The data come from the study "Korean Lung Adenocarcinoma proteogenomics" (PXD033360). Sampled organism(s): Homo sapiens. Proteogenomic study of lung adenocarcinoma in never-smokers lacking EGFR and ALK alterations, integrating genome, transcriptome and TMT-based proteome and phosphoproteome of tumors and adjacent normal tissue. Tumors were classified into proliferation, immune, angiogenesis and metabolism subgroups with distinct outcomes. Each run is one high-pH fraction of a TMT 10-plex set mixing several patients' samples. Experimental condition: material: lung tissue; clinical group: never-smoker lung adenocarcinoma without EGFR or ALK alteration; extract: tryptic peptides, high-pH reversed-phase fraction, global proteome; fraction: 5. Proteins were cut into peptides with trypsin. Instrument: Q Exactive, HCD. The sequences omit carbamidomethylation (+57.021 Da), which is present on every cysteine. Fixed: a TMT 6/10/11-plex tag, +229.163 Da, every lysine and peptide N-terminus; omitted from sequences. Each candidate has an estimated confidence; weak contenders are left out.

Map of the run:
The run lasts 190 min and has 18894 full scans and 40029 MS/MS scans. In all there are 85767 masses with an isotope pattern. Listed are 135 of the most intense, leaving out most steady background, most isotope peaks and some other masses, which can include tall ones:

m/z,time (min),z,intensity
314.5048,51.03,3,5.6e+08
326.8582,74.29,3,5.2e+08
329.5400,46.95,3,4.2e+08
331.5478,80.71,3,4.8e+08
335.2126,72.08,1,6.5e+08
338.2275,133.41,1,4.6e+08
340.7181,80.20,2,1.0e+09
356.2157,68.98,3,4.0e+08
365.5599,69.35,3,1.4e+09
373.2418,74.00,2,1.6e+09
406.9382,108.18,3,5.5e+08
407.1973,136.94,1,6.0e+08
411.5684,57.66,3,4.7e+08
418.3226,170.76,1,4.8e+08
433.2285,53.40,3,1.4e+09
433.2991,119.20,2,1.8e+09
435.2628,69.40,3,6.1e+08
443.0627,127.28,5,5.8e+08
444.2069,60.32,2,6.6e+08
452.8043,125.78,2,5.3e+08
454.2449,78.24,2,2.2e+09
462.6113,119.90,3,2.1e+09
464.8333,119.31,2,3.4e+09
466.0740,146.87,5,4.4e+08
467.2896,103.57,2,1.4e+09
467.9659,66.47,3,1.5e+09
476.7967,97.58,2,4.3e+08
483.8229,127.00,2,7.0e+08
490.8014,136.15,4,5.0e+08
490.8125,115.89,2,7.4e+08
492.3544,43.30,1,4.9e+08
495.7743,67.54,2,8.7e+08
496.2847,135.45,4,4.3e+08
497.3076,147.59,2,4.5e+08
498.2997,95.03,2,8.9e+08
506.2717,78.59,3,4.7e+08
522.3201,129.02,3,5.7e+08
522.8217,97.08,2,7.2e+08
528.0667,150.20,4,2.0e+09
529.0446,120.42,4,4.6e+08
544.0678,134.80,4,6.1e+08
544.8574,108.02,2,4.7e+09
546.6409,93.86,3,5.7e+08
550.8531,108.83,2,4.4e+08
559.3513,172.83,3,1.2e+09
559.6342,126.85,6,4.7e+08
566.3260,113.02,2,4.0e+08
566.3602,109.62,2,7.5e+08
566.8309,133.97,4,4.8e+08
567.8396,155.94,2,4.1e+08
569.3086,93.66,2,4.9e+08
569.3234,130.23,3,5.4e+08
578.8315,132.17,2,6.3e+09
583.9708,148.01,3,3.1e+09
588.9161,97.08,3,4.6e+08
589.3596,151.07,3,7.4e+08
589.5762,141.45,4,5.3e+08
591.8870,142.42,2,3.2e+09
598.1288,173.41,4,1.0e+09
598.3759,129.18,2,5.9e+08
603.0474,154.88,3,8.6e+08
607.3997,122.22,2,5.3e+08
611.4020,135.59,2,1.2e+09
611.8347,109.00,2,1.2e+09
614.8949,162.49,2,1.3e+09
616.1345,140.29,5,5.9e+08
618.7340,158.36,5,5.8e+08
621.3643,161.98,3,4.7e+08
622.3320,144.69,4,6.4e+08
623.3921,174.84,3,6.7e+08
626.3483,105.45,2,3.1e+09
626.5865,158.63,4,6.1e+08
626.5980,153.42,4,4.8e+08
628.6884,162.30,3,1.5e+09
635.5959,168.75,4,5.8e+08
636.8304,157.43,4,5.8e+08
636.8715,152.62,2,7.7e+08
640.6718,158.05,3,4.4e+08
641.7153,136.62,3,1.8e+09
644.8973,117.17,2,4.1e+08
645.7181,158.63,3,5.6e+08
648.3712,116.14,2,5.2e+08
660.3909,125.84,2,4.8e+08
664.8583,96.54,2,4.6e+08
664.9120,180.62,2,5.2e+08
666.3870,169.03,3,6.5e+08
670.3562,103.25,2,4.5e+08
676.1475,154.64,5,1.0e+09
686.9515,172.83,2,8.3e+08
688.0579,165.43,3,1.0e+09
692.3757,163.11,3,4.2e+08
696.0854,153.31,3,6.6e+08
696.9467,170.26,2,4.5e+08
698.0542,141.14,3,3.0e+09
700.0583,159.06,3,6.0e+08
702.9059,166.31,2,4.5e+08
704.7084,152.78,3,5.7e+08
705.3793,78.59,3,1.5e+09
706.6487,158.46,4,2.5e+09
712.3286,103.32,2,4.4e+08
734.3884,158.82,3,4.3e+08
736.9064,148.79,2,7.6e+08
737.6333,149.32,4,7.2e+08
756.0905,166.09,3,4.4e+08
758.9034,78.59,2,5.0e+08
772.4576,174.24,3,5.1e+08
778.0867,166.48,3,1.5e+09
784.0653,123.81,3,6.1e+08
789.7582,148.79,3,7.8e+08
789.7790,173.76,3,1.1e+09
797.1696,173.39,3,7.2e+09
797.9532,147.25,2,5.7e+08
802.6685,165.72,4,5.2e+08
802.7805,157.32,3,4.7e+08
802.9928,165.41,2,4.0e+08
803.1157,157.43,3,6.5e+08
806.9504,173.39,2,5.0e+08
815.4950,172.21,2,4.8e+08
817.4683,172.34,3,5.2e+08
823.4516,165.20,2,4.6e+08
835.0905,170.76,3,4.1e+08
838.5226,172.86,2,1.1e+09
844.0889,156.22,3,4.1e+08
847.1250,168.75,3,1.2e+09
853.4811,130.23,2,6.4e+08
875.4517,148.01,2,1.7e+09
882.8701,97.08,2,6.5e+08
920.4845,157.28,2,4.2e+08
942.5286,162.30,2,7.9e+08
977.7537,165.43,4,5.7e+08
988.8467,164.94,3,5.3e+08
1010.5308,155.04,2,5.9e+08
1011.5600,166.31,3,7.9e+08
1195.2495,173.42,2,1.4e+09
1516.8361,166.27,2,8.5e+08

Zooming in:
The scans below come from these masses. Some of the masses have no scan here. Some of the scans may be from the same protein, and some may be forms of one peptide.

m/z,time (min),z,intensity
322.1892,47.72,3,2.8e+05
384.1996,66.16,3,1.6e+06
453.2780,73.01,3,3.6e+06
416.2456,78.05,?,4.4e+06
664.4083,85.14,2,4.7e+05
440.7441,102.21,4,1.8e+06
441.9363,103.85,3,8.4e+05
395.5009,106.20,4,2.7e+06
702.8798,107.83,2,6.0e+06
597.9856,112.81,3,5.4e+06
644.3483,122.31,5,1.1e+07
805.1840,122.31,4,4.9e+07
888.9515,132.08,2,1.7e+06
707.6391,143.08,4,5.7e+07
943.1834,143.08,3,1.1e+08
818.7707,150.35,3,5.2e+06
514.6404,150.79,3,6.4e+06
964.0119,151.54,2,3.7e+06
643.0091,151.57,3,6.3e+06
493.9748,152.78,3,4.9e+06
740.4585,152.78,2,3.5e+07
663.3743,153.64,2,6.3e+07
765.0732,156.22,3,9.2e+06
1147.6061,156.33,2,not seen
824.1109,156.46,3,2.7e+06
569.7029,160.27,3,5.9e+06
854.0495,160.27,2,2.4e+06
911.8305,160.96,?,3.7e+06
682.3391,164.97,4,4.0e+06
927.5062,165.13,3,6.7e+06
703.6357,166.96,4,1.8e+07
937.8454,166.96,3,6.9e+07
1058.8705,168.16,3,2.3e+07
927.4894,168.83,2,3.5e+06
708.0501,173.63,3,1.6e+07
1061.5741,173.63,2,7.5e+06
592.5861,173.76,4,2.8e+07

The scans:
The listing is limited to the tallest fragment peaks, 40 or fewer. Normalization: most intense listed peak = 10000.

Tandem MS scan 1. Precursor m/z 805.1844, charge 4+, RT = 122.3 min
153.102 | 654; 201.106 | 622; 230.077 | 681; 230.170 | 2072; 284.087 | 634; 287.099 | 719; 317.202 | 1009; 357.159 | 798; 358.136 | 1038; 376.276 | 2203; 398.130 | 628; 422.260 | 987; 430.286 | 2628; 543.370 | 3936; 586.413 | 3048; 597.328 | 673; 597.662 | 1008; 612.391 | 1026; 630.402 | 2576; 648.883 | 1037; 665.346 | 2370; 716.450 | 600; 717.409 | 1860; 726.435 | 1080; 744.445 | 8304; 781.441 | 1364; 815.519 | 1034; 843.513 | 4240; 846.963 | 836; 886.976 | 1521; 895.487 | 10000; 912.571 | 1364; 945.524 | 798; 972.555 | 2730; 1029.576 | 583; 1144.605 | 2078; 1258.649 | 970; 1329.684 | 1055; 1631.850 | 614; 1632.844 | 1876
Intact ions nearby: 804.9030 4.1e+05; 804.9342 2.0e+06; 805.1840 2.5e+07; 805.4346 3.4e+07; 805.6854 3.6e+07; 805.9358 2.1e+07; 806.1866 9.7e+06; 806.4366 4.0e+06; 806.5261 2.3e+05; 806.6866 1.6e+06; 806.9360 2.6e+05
Shortlist:
- SLLSNVEGDNAVPMQHNNRPTQPLK (0.99)
Fragment ions:
895.487: y13++
744.445: b5+
843.513: b6+
543.370: b3+
586.413: y3+
972.555: b7+
430.286: b2+
630.402: b4+
376.276: y1+
1144.605: b9+
230.170: cleaved tag
717.409: y10++
886.976: y13-NH3++
781.441: y11++
912.571: y6+
726.435: b5-H2O+
1329.684: b11+
358.136: int GDNA
648.883: y9++
815.519: y5+
612.391: b4-H2O+
317.202: b1+
597.662: y13+++ 13C
1258.649: b10+
846.963: y12++
357.159: int PMQ
287.099: int GDN
230.077: int DN
597.328: y13+++
716.450: a5+
1029.576: b8+

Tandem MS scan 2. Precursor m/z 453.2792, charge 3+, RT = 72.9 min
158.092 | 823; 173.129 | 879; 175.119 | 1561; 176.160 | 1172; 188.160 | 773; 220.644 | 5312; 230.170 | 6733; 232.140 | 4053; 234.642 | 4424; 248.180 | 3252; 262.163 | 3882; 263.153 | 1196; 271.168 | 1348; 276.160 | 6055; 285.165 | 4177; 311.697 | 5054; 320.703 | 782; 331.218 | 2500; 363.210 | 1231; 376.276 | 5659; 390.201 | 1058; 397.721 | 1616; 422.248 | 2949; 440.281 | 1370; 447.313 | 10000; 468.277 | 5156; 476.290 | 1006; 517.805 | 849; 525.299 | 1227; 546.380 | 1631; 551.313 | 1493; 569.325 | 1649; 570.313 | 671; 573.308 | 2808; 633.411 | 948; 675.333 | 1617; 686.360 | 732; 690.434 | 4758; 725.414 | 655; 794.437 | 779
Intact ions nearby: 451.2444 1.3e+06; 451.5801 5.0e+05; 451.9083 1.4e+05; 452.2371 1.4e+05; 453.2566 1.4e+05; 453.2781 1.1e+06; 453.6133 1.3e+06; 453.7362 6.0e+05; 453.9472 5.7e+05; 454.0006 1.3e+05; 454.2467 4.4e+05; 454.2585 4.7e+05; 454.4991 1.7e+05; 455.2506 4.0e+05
Shortlist:
- THTVGSVAK (0.99)
Fragment ions:
447.313: y2+
230.170: cleaved tag
276.160: b3-H2O++
376.276: y1+
468.277: b2+
690.434: y5+
234.642: b2++
285.165: b3++
331.218: b1+
569.325: b3+
546.380: y3+
397.721: b6-H2O++
551.313: b3-H2O+
440.281: a2+
363.210: b5++
633.411: y4+
794.437: b6-H2O+
725.414: b5+

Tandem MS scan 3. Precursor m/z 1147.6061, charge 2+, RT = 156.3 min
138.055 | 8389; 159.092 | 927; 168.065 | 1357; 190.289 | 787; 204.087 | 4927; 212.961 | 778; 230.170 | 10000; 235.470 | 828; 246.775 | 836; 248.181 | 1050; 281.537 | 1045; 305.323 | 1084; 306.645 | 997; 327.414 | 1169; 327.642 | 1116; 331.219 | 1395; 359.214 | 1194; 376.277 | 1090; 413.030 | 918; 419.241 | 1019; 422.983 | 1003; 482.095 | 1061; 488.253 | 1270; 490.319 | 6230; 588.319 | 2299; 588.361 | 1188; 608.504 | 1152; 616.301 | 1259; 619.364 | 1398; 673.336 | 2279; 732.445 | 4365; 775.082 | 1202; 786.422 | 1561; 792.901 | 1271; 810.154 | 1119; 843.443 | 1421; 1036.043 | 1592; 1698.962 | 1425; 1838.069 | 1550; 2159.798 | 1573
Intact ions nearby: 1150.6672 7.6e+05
Shortlist:
- EEGAGLGFSLAGGADLENK via the M+1 peak (0.99)
Fragment ions:
230.170: cleaved tag
490.319: y2+
732.445: y4+
673.336: b5+
786.422: b6+
843.443: b7+
619.364: y3+
331.219: a1+
488.253: b2+
359.214: b1+
376.277: y1+

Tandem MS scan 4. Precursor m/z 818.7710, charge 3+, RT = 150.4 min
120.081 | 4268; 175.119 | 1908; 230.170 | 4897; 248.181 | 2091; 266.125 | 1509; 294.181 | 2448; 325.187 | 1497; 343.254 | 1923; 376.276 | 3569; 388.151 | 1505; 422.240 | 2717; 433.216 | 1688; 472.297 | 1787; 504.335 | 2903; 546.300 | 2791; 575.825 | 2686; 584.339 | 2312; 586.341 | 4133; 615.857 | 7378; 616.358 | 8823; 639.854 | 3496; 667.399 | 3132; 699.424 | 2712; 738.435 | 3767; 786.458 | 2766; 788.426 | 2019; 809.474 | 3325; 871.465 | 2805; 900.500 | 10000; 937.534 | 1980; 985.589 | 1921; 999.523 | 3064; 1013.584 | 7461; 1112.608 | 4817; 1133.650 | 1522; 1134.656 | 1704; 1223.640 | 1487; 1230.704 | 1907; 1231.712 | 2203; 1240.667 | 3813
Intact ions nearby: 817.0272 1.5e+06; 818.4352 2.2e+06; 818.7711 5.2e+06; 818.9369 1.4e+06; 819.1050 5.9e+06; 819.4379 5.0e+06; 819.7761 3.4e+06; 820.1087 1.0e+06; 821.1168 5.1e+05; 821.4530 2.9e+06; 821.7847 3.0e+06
Shortlist:
- IENLSNLHQLQM[Oxidation]LELGSNR (0.99)
Fragment ions:
900.500: b6+
1013.584: b7+
230.170: cleaved tag
1112.608: y10-CH4SO+
586.341: b3+
1240.667: y11-CH4SO+
639.854: b9++
999.523: y9-CH4SO+
871.465: y8-CH4SO+
546.300: y5+
786.458: b5+
699.424: b4+
575.825: b8++
788.426: y7+
343.254: b1+
985.589: a7+
175.119: y1+
472.297: b2+
433.216: y4+

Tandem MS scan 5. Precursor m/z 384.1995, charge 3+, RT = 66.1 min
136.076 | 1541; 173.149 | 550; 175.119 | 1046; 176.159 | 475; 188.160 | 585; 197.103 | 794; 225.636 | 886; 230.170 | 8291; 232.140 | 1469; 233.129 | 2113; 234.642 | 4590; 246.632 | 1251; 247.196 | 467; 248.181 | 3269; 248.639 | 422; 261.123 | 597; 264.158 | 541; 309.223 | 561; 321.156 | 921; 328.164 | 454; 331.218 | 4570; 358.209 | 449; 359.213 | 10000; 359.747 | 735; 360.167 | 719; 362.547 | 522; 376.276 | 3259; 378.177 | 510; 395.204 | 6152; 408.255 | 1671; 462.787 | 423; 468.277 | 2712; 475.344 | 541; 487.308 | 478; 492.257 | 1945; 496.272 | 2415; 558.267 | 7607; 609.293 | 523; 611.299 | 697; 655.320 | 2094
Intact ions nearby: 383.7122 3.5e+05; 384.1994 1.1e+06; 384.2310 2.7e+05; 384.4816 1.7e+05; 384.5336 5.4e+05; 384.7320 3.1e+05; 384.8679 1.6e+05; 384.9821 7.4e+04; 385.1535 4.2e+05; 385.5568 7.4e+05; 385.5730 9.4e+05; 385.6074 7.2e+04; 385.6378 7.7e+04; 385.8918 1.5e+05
Shortlist:
- EHPYGRY (0.95)
Fragment ions:
359.213: b1+
230.170: cleaved tag
558.267: y4+
395.204: y3+
331.218: a1+
468.277: a2+
496.272: b2+
233.129: int PY-CO
655.320: y5+
136.076: imm. Y
321.156: y2-NH3+
261.123: int PY
378.177: y3-NH3+
328.164: y5++
248.639: b2++

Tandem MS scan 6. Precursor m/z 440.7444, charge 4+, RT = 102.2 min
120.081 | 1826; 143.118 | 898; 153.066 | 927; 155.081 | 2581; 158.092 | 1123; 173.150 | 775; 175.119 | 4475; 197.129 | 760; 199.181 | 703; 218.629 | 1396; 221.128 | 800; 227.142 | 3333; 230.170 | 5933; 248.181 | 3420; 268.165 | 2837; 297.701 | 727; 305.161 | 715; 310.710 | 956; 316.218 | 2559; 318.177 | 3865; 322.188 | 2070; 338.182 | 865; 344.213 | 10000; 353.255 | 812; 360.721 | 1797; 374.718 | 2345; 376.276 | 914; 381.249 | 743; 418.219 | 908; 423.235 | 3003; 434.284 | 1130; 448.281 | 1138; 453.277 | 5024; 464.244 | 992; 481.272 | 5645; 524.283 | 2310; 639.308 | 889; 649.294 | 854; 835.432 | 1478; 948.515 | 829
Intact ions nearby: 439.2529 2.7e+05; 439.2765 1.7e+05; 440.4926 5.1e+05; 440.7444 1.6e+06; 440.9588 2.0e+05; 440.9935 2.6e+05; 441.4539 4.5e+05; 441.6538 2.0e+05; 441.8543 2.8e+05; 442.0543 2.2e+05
Shortlist:
- NHPGLLLM[Oxidation]DTTFR (0.90)
Fragment ions:
344.213: b1+
230.170: cleaved tag
481.272: b2+
453.277: a2+
175.119: y1+
318.177: b4++
423.235: y3+
268.165: int PGL
155.081: int PG
316.218: a1+
374.718: b5++
524.283: y4+
322.188: y2+
120.081: imm. F
835.432: y7-CH4SO+
158.092: y1-NH3+
464.244: b2-NH3+
639.308: y5+
948.515: y8-CH4SO+
381.249: int PGLL
305.161: y2-NH3+

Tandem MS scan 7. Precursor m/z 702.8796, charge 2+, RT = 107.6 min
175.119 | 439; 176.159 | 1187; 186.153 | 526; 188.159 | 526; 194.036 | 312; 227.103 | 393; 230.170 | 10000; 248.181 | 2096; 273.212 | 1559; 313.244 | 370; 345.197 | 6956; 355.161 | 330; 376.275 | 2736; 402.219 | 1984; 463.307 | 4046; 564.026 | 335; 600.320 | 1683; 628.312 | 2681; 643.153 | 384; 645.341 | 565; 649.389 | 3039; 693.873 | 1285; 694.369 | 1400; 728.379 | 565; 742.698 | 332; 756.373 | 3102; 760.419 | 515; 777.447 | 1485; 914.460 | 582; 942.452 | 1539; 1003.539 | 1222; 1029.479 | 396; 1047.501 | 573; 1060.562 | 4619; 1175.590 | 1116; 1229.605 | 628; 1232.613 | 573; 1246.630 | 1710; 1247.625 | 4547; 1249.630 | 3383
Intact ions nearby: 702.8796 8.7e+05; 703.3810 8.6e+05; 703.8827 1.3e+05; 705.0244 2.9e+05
Shortlist:
- N[Deamidated]GPEQWSK (0.99)
Fragment ions:
230.170: cleaved tag
345.197: b1+
1060.562: y7+
463.307: y2+
756.373: b5+
649.389: y3+
376.275: y1+
628.312: b4+
402.219: b2+
600.320: a4+
942.452: b6+
777.447: y4+
694.369: p-NH3++
693.873: p-H2O++
1003.539: y6+
914.460: a6+
728.379: a5+
760.419: y4-NH3+
1029.479: b7+
227.103: int PE
355.161: int PEQ

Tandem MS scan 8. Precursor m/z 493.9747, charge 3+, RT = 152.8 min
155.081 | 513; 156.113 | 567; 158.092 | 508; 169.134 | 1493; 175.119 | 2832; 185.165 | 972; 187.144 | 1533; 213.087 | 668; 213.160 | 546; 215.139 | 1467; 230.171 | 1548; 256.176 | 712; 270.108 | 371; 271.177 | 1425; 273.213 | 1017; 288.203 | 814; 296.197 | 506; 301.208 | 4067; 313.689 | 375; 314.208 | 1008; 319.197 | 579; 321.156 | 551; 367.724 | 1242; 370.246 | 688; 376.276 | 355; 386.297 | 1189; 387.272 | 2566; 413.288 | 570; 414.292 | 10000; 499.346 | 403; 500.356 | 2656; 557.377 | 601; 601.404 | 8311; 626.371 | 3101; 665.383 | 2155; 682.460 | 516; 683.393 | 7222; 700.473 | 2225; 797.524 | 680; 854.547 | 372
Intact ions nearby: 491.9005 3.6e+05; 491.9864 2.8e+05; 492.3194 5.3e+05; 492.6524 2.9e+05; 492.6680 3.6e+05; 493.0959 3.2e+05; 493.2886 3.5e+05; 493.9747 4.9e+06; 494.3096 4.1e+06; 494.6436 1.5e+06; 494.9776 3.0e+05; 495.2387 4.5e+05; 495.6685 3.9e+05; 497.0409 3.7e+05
Shortlist:
- ALPDGPVTIVIR (0.99)
Fragment ions:
414.292: b2+
601.404: y5+
683.393: b5+
301.208: b1+
626.371: b4+
175.119: y1+
500.356: y4+
387.272: y3+
700.473: y6+
665.383: b5-H2O+
230.171: cleaved tag
187.144: int TI-CO
215.139: int TI
271.177: y2-NH3+
386.297: a2+
273.213: a1+
314.208: int VTI
185.165: int IV-CO
288.203: y2+
370.246: y3-NH3+
797.524: y7+
213.087: int PD
213.160: int IV
682.460: y6-H2O+
155.081: int GP
158.092: y1-NH3+
296.197: int VTI-H2O
854.547: y8+
270.108: int PDG

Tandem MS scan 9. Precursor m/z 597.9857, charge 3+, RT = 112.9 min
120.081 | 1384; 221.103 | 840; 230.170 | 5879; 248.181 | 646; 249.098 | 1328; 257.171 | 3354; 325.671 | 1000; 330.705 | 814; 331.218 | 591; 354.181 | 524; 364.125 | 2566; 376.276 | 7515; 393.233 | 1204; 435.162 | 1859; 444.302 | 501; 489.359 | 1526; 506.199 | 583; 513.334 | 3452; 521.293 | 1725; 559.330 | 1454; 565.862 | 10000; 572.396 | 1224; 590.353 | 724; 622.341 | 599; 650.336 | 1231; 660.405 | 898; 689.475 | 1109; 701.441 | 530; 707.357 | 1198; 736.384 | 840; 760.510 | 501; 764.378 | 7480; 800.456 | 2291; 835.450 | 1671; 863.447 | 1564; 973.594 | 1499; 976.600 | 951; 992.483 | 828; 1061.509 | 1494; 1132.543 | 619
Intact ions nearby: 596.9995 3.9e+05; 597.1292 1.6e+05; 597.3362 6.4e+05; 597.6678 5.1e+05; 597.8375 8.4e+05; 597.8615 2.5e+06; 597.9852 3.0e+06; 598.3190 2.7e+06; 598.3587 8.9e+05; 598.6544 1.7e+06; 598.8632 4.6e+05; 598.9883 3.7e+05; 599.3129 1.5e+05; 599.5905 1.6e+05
Shortlist:
- YQEGGVES[Dehydrated]AFHK (0.90)
Fragment ions:
376.276: y1+
764.378: b5+
230.170: cleaved tag
513.334: y2+
257.171: y2++
800.456: y5+
521.293: b2+
835.450: a6+
863.447: b6+
1061.509: b8+
120.081: imm. F
650.336: b3+
393.233: b1+
707.357: b4+
660.405: y3+
736.384: a5+
992.483: b7+
330.705: y3++
1132.543: b9+
622.341: a3+

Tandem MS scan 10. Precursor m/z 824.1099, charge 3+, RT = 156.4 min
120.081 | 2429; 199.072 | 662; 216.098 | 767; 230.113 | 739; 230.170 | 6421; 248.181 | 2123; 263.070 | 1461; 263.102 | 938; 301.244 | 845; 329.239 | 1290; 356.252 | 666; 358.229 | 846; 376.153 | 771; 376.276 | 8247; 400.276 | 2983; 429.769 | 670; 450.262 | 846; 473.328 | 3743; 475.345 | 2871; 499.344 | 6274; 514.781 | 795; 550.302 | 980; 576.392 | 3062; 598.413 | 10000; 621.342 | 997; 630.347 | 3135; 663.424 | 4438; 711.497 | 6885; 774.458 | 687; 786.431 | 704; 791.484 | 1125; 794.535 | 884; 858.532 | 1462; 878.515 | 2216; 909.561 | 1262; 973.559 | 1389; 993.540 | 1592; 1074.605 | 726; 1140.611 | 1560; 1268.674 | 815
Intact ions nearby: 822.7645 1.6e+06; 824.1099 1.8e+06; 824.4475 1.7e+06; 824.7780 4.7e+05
Shortlist:
- VAVVLM[Oxidation]DTQGAFDSQSTVK (0.99)
Fragment ions:
598.413: b4+
376.276: y1+
711.497: b5+
230.170: cleaved tag
499.344: b3+
663.424: y4+
576.392: y3+
400.276: b2+
475.345: y2+
120.081: imm. F
878.515: y6+
993.540: y7+
1140.611: y8+
858.532: b6+
263.070: int M[Oxidation]D
973.559: b7+
329.239: b1+
909.561: b7-CH4SO+
791.484: y5+
263.102: int FD
794.535: b6-CH4SO+
301.244: a1+
1268.674: y10+
376.153: int LM[Oxidation]D
216.098: int SQ
230.113: int TQ
1074.605: b8+
774.458: y5-NH3+

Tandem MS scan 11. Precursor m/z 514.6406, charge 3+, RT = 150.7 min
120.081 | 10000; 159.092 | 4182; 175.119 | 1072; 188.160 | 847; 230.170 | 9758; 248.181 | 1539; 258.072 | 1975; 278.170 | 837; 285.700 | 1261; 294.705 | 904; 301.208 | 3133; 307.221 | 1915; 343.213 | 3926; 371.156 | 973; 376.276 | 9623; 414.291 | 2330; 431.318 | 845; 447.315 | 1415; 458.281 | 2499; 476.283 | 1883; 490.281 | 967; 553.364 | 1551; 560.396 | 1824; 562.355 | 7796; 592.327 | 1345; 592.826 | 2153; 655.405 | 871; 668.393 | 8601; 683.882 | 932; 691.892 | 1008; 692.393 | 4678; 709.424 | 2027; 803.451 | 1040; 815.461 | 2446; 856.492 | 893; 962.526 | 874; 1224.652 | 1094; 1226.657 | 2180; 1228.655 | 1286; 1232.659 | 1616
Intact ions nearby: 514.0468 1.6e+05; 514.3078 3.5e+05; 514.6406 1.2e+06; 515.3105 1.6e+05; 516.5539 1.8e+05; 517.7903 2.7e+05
Shortlist:
- AIRDFFWK via the M+1 peak (0.99)
Fragment ions:
120.081: imm. F
230.170: cleaved tag
376.276: y1+
668.393: b4-NH3+
562.355: y2+
692.393: y3-NH3+
159.092: imm. W
343.213: b4++
301.208: b1+
815.461: b5-NH3+
414.291: b2+
709.424: y3+
553.364: b3-NH3+
285.700: b3++
490.281: b6++
856.492: y4+
962.526: b6-NH3+

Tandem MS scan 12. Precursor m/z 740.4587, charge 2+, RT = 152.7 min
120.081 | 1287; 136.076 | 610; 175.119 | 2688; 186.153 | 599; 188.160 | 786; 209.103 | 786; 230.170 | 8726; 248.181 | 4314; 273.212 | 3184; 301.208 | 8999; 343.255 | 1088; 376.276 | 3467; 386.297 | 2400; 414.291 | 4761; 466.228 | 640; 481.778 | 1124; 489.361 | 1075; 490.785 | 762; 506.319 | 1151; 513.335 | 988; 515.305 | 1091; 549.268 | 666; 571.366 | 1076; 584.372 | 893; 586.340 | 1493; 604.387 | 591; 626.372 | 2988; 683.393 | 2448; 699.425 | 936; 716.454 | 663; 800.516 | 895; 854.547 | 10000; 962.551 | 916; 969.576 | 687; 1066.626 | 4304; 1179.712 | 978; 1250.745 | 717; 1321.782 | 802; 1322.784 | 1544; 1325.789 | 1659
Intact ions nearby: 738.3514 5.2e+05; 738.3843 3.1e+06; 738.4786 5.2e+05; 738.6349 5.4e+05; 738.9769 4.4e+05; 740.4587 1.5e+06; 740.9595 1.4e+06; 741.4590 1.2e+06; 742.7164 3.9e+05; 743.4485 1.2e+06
Same neutral mass as scan 8, at another charge and at about the same time. The peaks in common include scan 8's b1+, b2+, b4+, b5+, y1+ and y8+.
Shortlist:
- ALPDGPVTIVIR (0.99)
Fragment ions:
854.547: y8+
301.208: b1+
230.170: cleaved tag
414.291: b2+
1066.626: y10+
273.212: a1+
626.372: b4+
175.119: y1+
683.393: b5+
386.297: a2+
1179.712: y11+
962.551: b8-H2O+
584.372: y5-NH3+
969.576: y9+
466.228: int PDGPV

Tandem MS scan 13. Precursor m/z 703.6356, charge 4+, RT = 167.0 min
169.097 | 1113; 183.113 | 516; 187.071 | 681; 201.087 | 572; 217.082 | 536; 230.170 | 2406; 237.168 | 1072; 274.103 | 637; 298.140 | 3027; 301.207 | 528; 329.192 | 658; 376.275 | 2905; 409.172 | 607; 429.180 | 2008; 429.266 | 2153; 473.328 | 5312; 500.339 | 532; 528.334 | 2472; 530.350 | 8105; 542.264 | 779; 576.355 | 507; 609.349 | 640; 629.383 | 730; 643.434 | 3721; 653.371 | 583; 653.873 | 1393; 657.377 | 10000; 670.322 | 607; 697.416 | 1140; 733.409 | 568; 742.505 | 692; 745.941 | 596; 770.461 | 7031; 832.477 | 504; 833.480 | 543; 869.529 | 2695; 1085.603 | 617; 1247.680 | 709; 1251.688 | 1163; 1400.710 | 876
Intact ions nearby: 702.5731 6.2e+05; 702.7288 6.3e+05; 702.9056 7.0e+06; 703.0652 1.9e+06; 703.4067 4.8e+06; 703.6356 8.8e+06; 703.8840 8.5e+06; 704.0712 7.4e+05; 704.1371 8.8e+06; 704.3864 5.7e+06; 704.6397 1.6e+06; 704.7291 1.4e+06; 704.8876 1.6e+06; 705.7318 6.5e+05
Shortlist:
- AQVEIVTDGEEPAEMIQVLGPK (0.99)
Fragment ions:
657.377: b4+
530.350: y3+
770.461: b5+
473.328: y2+
643.434: y4+
298.140: int EPA
376.275: y1+
869.529: b6+
528.334: b3+
230.170: cleaved tag
429.266: b2+
429.180: int PAEM
169.097: int PA
237.168: y2++
1400.710: b11+
542.264: int PAEMI
629.383: a4+
742.505: y5+
187.071: int GE
274.103: int TDG
1085.603: b8+
670.322: int PAEMIQ
201.087: int AE
217.082: int TD
500.339: a3+
301.207: b1+

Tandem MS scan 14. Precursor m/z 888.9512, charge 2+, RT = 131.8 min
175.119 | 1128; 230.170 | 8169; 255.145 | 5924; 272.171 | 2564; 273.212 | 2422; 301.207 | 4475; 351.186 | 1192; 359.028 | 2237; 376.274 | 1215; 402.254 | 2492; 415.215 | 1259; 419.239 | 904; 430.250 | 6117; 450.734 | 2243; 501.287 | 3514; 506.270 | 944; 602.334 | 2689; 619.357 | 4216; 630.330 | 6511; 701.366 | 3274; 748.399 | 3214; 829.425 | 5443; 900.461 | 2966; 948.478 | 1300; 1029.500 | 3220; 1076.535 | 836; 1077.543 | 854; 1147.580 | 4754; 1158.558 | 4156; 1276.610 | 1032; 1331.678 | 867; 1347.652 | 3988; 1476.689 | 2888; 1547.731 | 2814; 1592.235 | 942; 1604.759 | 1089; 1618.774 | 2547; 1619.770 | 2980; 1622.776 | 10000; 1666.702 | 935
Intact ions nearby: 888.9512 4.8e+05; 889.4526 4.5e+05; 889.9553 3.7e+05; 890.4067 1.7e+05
Shortlist:
- AEAEAQAEELSFPR (0.99)
Fragment ions:
230.170: cleaved tag
630.330: b4+
430.250: b2+
255.145: y2-NH3+
829.425: b6+
1147.580: y10+
301.207: b1+
619.357: y5+
1347.652: y12+
501.287: b3+
701.366: b5+
1029.500: b8+
748.399: y6+
900.461: b7+
1476.689: y13+
602.334: y5-NH3+
272.171: y2+
402.254: a2+
273.212: a1+
948.478: y8+
175.119: y1+
1276.610: y11+
506.270: y4+
419.239: y3+
1077.543: y9+ 13C
1076.535: y9+

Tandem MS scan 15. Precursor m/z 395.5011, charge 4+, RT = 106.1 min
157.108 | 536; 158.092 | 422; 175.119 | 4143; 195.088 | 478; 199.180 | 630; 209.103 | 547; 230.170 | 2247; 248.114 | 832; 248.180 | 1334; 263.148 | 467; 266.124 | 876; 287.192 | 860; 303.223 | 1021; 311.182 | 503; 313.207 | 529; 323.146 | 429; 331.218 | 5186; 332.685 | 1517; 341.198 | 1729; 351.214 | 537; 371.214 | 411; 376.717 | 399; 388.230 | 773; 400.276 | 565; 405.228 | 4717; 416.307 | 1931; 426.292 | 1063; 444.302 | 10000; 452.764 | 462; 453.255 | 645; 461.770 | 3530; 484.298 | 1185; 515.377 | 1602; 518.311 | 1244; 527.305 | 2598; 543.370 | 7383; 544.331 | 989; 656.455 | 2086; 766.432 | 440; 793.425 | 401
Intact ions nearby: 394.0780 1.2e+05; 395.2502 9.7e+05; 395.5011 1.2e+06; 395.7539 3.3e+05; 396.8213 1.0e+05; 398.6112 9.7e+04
Shortlist:
- TLVLLGAHGVGRR via the M+1 peak (0.99)
Fragment ions:
444.302: b2+
543.370: b3+
331.218: b1+
405.228: y8++
175.119: y1+
461.770: y9++
527.305: y5-NH3+
230.170: cleaved tag
656.455: b4+
416.307: a2+
341.198: y6++
515.377: a3+
332.685: y6-NH3++
518.311: y10++
426.292: b2-H2O+
303.223: a1+
544.331: y5+
266.124: int GAH
453.255: y9-NH3++
209.103: int AH
157.108: y1-H2O+
313.207: y2-H2O+
195.088: int HG
323.146: int GAHG
158.092: y1-NH3+
371.214: y3-NH3+
376.717: y7++

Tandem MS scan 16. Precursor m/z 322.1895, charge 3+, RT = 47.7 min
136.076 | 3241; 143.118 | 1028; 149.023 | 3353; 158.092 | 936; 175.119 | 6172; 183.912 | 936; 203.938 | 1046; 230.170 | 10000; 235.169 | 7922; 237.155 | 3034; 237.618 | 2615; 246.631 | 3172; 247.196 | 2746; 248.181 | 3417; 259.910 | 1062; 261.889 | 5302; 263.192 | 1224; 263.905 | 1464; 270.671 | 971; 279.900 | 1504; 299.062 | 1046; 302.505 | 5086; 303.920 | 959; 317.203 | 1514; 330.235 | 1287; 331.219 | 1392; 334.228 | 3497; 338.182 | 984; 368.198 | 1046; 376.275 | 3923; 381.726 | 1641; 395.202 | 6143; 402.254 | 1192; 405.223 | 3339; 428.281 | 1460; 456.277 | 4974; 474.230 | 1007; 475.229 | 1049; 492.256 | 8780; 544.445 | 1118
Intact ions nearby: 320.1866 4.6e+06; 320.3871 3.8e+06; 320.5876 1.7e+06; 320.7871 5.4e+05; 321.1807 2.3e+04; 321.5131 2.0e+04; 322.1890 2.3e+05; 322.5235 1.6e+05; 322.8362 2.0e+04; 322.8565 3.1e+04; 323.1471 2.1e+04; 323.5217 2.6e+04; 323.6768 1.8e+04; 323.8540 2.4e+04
Shortlist: unassigned

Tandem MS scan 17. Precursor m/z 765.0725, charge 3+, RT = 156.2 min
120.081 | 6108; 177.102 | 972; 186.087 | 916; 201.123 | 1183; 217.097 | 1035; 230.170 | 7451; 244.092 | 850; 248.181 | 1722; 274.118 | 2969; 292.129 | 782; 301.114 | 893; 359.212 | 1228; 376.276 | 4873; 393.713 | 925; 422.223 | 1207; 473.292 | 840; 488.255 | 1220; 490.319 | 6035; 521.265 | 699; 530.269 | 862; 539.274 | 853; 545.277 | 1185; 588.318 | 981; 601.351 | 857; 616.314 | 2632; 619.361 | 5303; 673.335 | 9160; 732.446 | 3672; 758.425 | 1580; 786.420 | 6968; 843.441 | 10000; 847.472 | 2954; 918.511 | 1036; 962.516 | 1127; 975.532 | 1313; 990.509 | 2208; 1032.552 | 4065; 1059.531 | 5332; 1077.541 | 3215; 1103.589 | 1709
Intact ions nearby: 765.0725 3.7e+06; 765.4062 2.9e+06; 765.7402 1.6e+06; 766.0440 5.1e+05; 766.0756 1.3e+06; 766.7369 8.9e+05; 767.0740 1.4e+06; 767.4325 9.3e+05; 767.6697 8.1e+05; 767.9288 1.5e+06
Shortlist:
- EEGAGLGFSLAGGADLENK (0.99)
Fragment ions:
843.441: b7+
673.335: b5+
230.170: cleaved tag
786.420: b6+
120.081: imm. F
490.319: y2+
1059.531: b9-H2O+
619.361: y3+
376.276: y1+
1032.552: y8+
732.446: y4+
1077.541: b9+
274.118: int GFS-H2O
847.472: y5+
616.314: b4+
990.509: b8+
1103.589: y9+
758.425: a6+
975.532: y7+
359.212: b1+
488.255: b2+
545.277: b3+
201.123: int SL
962.516: a8+
918.511: y6+
588.318: a4+
186.087: int GAG
301.114: int GGAD
601.351: y3-H2O+
244.092: int EN
473.292: y2-NH3+
292.129: int GFS

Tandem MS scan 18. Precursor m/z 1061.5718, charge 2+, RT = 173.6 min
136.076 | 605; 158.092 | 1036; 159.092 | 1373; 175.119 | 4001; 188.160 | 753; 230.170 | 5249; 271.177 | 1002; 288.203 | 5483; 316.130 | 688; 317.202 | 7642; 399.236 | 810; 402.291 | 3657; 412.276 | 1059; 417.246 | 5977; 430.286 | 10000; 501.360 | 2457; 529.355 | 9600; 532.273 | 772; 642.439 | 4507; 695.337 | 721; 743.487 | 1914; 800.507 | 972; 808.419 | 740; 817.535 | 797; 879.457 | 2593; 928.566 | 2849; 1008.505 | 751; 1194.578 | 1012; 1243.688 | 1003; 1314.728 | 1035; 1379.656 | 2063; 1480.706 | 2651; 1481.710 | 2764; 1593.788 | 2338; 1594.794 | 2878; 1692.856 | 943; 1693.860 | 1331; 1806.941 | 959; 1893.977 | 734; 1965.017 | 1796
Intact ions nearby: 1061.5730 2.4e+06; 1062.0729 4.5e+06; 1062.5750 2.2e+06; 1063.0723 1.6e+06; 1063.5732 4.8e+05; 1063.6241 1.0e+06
Shortlist:
- SLVLTGQWEALYDEIR (0.99)
Fragment ions:
430.286: b2+
529.355: b3+
317.202: b1+
417.246: y3+
288.203: y2+
230.170: cleaved tag
642.439: b4+
175.119: y1+
402.291: a2+
1594.794: y13+ 13C
928.566: b7+
1481.710: y12+ 13C
1480.706: y12+
879.457: y7+
501.360: a3+
1593.788: y13+
1379.656: y11+
743.487: b5+
159.092: imm. W
1693.860: y14+ 13C
412.276: b2-H2O+
158.092: y1-NH3+
1314.728: b10+
1194.578: y9+
1243.688: b9+
271.177: y2-NH3+
800.507: b6+
1692.856: y14+
399.236: y3-H2O+
532.273: y4+
1008.505: y8+
808.419: y6+
695.337: y5+
316.130: int WE
136.076: imm. Y

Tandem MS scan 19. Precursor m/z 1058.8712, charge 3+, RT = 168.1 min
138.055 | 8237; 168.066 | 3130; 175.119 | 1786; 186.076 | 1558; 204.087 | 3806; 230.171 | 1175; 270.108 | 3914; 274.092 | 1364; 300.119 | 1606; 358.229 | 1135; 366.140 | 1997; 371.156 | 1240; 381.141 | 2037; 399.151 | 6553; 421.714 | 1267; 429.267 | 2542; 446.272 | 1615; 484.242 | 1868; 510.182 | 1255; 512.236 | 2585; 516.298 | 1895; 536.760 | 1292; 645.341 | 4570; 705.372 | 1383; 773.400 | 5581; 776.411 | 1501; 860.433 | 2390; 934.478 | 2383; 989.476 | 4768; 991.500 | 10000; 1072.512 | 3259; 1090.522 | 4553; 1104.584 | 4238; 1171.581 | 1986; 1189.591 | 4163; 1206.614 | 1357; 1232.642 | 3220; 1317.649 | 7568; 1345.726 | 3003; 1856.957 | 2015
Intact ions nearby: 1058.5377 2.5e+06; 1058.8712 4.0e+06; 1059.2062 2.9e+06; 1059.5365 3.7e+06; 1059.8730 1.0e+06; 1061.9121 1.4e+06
Shortlist:
- GAASEQSETVQPGDEILQLGGTAMQGLTR via the M+1 peak (0.99)
Fragment ions:
991.500: y10+
1317.649: b11+
399.151: int PGDE
773.400: b6+
989.476: b8+
645.341: b5+
1090.522: b9+
1104.584: y11+
1189.591: b10+
270.108: int PGD
1072.512: b9-H2O+
1232.642: y12+
1345.726: y13+
512.236: int PGDEI
429.267: b3+
860.433: b7+
934.478: y9+
1856.957: y18+
1171.581: b10-H2O+
516.298: b4+
175.119: y1+
446.272: y4+
776.411: y7+
705.372: y6+
230.171: cleaved tag
358.229: b2+

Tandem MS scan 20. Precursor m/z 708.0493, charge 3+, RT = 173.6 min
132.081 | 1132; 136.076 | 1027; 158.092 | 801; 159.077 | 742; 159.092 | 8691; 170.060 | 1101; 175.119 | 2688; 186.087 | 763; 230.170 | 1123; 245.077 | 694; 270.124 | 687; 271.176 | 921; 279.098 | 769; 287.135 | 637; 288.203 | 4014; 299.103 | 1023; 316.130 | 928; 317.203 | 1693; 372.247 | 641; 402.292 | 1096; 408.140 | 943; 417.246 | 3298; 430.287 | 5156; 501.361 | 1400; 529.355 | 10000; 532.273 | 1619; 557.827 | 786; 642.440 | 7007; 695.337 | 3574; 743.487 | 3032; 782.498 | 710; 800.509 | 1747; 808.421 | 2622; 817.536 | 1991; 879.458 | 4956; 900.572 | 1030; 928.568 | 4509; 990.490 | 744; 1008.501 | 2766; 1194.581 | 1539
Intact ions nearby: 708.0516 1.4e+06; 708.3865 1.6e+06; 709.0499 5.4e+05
The same neutral mass as scan 18, in a different charge state and at about the same time. Shared peaks include that scan's y2+, y3+, y4+, y5+, y6+, y7+, y8+ and y9+.
Shortlist:
- SLVLTGQWEALYDEIR (0.99)
Fragment ions:
529.355: b3+
159.092: imm. W
642.440: b4+
430.287: b2+
879.458: y7+
928.568: b7+
288.203: y2+
695.337: y5+
417.246: y3+
743.487: b5+
1008.501: y8+
175.119: y1+
808.421: y6+
800.509: b6+
317.203: b1+
532.273: y4+
1194.581: y9+
501.361: a3+
230.170: cleaved tag
402.292: a2+
900.572: a7+
136.076: imm. Y
408.140: int YDE
316.130: int WE
271.176: y2-NH3+
158.092: y1-NH3+
279.098: int YD
186.087: int GQ
990.490: y8-H2O+
159.077: int TG
782.498: b6-H2O+
245.077: int DE
287.135: int TGQ

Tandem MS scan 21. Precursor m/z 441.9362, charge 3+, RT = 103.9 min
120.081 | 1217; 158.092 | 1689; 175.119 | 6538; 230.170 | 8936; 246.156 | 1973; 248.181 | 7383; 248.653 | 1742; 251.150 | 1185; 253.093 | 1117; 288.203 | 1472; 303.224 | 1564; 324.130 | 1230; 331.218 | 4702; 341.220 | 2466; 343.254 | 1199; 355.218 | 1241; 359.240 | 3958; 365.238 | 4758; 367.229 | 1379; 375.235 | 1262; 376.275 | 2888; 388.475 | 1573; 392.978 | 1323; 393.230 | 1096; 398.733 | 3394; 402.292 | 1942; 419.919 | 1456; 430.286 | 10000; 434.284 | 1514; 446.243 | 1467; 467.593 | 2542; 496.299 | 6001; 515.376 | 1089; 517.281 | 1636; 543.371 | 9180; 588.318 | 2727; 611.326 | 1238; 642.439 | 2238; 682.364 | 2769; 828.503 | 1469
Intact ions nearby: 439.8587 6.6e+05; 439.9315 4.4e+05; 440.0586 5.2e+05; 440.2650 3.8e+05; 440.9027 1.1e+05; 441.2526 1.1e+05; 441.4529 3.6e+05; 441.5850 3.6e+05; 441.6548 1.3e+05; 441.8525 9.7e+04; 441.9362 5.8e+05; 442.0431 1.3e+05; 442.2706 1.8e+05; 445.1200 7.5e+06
Shortlist:
- TVLVADHLAR (0.99)
Fragment ions:
430.286: b2+
543.371: b3+
230.170: cleaved tag
175.119: y1+
496.299: y4+
331.218: b1+
359.240: y3+
682.364: y6+
642.439: b4+
246.156: y2+
402.292: a2+
248.653: y4++
158.092: y1-NH3+
303.224: a1+
828.503: b6+
611.326: y5+
324.130: int ADH
251.150: int HL
253.093: int DH
515.376: a3+

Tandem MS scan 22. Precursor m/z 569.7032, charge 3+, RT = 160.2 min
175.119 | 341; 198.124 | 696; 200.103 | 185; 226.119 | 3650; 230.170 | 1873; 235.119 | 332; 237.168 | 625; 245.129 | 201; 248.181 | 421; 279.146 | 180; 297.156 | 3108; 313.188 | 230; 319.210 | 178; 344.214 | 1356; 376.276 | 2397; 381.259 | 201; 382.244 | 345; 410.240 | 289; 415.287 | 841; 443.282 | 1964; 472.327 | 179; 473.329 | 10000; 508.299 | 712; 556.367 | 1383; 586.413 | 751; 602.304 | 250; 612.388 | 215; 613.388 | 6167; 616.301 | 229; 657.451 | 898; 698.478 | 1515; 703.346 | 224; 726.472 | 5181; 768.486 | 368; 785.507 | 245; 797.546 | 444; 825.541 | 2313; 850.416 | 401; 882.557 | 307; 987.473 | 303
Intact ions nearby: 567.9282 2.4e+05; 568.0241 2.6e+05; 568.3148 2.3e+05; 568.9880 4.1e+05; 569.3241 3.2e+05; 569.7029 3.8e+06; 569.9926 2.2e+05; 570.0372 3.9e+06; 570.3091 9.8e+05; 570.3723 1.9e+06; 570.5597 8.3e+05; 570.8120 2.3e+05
Shortlist:
- NVLGLVPQALPK (0.99)
Fragment ions:
473.329: y2+
613.388: b4+
726.472: b5+
226.119: int PQ
297.156: int PQA
376.276: y1+
825.541: b6+
443.282: b2+
230.170: cleaved tag
698.478: a5+
556.367: b3+
344.214: b1+
657.451: y4+
415.287: a2+
586.413: y3+
198.124: int PQ-CO
237.168: y2++
797.546: a6+
768.486: y5-NH3+
882.557: y6+
410.240: int PQAL
785.507: y5+
313.188: int QAL
200.103: int QA

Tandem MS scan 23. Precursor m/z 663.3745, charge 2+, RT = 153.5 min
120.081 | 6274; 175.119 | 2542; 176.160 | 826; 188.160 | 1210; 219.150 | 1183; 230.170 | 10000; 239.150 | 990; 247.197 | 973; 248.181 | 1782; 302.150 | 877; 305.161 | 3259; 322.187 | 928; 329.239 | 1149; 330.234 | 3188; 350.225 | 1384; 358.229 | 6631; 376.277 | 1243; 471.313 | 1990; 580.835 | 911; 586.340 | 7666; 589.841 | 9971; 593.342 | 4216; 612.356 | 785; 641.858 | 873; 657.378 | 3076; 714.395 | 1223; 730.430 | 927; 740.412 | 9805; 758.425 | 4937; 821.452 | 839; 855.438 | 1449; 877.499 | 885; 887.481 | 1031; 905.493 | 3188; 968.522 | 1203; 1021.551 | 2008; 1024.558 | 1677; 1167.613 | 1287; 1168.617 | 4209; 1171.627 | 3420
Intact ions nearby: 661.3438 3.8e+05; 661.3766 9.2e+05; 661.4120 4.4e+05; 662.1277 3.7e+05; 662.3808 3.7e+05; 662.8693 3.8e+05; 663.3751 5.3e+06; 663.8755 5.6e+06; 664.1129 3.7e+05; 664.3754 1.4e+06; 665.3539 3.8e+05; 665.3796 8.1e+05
Shortlist:
- QIDATFVRF (0.99)
Fragment ions:
230.170: cleaved tag
740.412: y6+
586.340: b3+
358.229: b1+
120.081: imm. F
758.425: b5+
305.161: y2-NH3+
330.234: a1+
905.493: b6+
657.378: b4+
471.313: b2+
855.438: y7+
968.522: y8+
887.481: b6-H2O+
322.187: y2+
730.430: a5+
580.835: b8++
877.499: a6+

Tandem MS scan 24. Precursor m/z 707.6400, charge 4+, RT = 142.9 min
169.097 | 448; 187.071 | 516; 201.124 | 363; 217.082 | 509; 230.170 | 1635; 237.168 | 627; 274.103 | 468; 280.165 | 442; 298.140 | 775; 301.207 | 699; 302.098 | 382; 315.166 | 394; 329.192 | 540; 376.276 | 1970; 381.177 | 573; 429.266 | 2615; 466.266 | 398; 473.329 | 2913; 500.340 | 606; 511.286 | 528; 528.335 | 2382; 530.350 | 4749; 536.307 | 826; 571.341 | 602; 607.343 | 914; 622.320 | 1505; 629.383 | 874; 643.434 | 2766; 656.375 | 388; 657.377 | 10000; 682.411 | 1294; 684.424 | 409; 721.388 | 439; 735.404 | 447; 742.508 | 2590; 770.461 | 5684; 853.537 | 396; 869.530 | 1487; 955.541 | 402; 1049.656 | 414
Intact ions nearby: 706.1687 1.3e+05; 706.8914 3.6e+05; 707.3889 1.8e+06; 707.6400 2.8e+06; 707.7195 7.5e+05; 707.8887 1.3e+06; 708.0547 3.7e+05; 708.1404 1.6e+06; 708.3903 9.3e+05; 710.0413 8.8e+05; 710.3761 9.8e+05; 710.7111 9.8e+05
Relative to scan 13, this peptide measures about 16.02 Da heavier. Recurring here: scan 13's b5+, b6+, y1+, y2+, y2++, y3+, y4+ and y5+.
Shortlist:
- AQVEIVTDGEEPAEM[Oxidation]IQVLGPK (0.75)
- AQVEIVTDGEEP[Oxidation]AEMIQVLGPK (0.15)
The peaks do not settle the modification site.
Fragment ions for the leading candidate:
657.377: b4+
770.461: b5+
530.350: y3+
473.329: y2+
643.434: y4+
429.266: b2+
742.508: y5+
528.335: b3+
376.276: y1+
230.170: cleaved tag
869.530: b6+
629.383: a4+
298.140: int EPA
301.207: b1+
237.168: y2++
500.340: a3+
187.071: int GE
217.082: int TD
274.103: int TDG
169.097: int PA
853.537: y6-NH3+
302.098: int DGE
201.124: int VT

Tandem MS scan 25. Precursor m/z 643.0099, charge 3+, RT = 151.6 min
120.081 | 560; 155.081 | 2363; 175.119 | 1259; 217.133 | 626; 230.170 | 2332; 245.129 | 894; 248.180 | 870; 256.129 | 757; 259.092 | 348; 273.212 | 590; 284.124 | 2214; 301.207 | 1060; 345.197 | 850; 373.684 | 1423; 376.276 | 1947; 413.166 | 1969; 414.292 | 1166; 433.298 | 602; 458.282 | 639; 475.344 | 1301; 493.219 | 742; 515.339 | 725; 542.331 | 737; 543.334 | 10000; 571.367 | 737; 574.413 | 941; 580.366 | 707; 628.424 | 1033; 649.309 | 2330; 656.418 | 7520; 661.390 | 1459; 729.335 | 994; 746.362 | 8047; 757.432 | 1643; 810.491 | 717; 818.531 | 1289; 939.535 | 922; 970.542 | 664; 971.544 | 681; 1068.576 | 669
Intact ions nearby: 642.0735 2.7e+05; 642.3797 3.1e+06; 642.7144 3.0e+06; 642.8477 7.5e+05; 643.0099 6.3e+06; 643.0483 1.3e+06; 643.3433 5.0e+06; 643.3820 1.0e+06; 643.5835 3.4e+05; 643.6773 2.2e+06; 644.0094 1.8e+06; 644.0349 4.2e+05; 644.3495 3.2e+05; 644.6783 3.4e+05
Shortlist:
- ALEIPGEELPGVCSAR (0.99)
Fragment ions:
543.334: b3+
746.362: y7+
656.418: b4+
155.081: int PG
230.170: cleaved tag
649.309: y6+
284.124: int PGE
413.166: int PGEE
373.684: y7++
175.119: y1+
414.292: b2+
301.207: b1+
628.424: a4+
729.335: y7-NH3+
939.535: b7+
493.219: y4+
515.339: a3+
810.491: b6+
1068.576: b8+
273.212: a1+
259.092: int EE
Probable second peptide in the scan: DILADVNHPFVVK, 3+, precursor 642.38. Ions: y1+ 376.276, b2+ 458.282, y2+ 475.344, b3+ 571.367, y3+ 574.413, b5+ 757.432, y5+ 818.531, b7+ 970.542

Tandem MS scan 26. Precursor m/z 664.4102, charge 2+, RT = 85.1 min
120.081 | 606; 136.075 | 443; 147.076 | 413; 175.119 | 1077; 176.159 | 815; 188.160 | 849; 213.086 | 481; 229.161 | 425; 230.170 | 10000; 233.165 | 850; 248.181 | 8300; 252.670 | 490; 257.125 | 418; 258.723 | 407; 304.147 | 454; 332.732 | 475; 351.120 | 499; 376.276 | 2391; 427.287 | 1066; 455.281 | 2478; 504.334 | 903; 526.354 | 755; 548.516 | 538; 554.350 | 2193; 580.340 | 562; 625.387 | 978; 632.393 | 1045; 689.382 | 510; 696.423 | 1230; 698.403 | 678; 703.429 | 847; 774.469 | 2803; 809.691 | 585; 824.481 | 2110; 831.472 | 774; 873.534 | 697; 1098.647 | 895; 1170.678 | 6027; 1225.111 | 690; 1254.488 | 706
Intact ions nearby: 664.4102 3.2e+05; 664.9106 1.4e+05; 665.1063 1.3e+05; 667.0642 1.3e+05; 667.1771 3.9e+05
Shortlist:
- PQVAAQQK (0.99)
Fragment ions:
230.170: cleaved tag
774.469: y5+
455.281: b2+
376.276: y1+
554.350: b3+
824.481: b6+
696.423: b5+
427.287: a2+
632.393: y3+
625.387: b4+
504.334: y2+
703.429: y4+
526.354: a3+
873.534: y6+

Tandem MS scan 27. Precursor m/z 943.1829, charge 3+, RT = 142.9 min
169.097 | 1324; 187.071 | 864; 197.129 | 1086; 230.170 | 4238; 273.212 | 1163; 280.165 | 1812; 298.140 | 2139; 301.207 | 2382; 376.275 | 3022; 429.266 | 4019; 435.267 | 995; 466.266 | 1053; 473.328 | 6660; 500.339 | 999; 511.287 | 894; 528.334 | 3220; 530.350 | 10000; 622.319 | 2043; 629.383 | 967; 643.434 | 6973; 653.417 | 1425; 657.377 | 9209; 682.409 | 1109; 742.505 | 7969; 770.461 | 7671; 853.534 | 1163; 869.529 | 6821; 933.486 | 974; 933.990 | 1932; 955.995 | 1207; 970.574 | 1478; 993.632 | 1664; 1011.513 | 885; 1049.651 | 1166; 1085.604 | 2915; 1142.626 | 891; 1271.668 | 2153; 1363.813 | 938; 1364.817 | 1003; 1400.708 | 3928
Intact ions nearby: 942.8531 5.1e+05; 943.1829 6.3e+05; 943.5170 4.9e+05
Against scan 13, this peptide measures about 16.01 Da heavier. Shared peaks include that scan's b6+, b8+, b11+, y1+, y2+, y3+, y4+ and y5+.
Shortlist:
- AQVEIVTDGEEPAEM[Oxidation]IQVLGPK (0.80)
- AQVEIVTDGEEP[Oxidation]AEMIQVLGPK (0.10)
The peaks do not settle the modification site.
Fragment ions for the leading candidate:
530.350: y3+
657.377: b4+
742.505: y5+
770.461: b5+
643.434: y4+
869.529: b6+
473.328: y2+
230.170: cleaved tag
429.266: b2+
1400.708: b11+
528.334: b3+
376.275: y1+
1085.604: b8+
301.207: b1+
1271.668: b10+
298.140: int EPA
970.574: b7+
169.097: int PA
853.534: y6-NH3+
273.212: a1+
1364.817: y11-CH4SO+ 13C
500.339: a3+
629.383: a4+
1363.813: y11-CH4SO+
1142.626: b9+
187.071: int GE

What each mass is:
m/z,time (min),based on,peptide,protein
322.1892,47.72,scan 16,unknown,-
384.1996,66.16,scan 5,EHPYGRY,KHDRBS1 (or a close relative)
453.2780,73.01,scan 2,THTVGSVAK,VIL1
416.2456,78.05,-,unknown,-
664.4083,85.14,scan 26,PQVAAQQK,VIL1
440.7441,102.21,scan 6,NHPGLLLM[Oxidation]DTTFR,PC
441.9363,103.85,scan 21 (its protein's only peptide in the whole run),TVLVADHLAR,DALRD3 (rests on one peptide)
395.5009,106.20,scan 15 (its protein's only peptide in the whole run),TLVLLGAHGVGRR via the M+1 peak,CASK (rests on one peptide)
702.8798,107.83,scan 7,N[Deamidated]GPEQWSK,CA1
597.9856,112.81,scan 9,YQEGGVES[Dehydrated]AFHK,CAPG
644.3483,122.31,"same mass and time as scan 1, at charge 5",SLLSNVEGDNAVPMQHNNRPTQPLK,CA1
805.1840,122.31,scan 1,SLLSNVEGDNAVPMQHNNRPTQPLK,CA1
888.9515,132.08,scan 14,AEAEAQAEELSFPR,PC
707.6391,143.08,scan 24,AQVEIVTDGEEPAEM[Oxidation]IQVLGPK (site uncertain),CAPG
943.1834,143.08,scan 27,AQVEIVTDGEEPAEM[Oxidation]IQVLGPK (site uncertain),CAPG
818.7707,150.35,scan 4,IENLSNLHQLQM[Oxidation]LELGSNR,PPP1R7
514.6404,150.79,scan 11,AIRDFFWK via the M+1 peak,DERA
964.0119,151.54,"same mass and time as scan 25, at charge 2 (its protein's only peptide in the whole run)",ALEIPGEELPGVCSAR,FDXR (rests on one peptide)
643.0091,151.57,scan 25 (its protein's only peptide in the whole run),ALEIPGEELPGVCSAR,FDXR (rests on one peptide)
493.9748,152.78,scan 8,ALPDGPVTIVIR,IL16
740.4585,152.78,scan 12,ALPDGPVTIVIR,IL16
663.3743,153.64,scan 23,QIDATFVRF,PPP1R7
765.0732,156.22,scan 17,EEGAGLGFSLAGGADLENK,IL16
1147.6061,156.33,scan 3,EEGAGLGFSLAGGADLENK via the M+1 peak,IL16
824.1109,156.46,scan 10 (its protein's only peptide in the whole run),VAVVLM[Oxidation]DTQGAFDSQSTVK,ATL3 (rests on one peptide)
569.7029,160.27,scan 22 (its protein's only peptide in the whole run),NVLGLVPQALPK,ZNF687 (rests on one peptide)
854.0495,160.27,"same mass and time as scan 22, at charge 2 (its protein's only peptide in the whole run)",NVLGLVPQALPK,ZNF687 (rests on one peptide)
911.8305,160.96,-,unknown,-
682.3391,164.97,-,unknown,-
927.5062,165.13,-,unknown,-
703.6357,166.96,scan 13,AQVEIVTDGEEPAEMIQVLGPK,CAPG
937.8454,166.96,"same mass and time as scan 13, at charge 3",AQVEIVTDGEEPAEMIQVLGPK,CAPG
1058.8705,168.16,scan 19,GAASEQSETVQPGDEILQLGGTAMQGLTR via the M+1 peak,IL16
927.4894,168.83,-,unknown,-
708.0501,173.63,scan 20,SLVLTGQWEALYDEIR,DERA
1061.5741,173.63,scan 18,SLVLTGQWEALYDEIR,DERA
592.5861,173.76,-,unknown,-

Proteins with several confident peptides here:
- Scans 1 and 7: 2 peptides of Carbonic anhydrase 1 (CA1, P00915). These scans cover residues 12-19 and 229-253 of its 261 residues.
- Scans 2 and 26: 2 peptides of Villin-1 (VIL1, P09327). These scans cover residues 361-369 and 384-391 of its 827 residues.
- Scans 3, 8, 12, 17 and 19: 3 peptides of Pro-interleukin-16 (IL16, Q14005). These scans cover residues 1119-1137, 1269-1297 and 1306-1317 of its 1332 residues.
- Scans 4 and 23: 2 peptides of Protein phosphatase 1 regulatory subunit 7 (PPP1R7, Q15435). These scans cover residues 179-197 and 352-360 of its 360 residues.
- Scans 6 and 14: 2 peptides of Pyruvate carboxylase, mitochondrial (PC, P11498). These scans cover residues 559-571 and 929-942 of its 1178 residues.
- Scans 9, 13, 24 and 27: 2 peptides of Macrophage-capping protein (CAPG, P40121). These scans cover residues 116-127 and 206-227 of its 348 residues.
- Scans 11, 18 and 20: 2 peptides of Deoxyribose-phosphate aldolase (DERA, Q9Y315). These scans cover residues 161-176 and 239-246 of its 318 residues.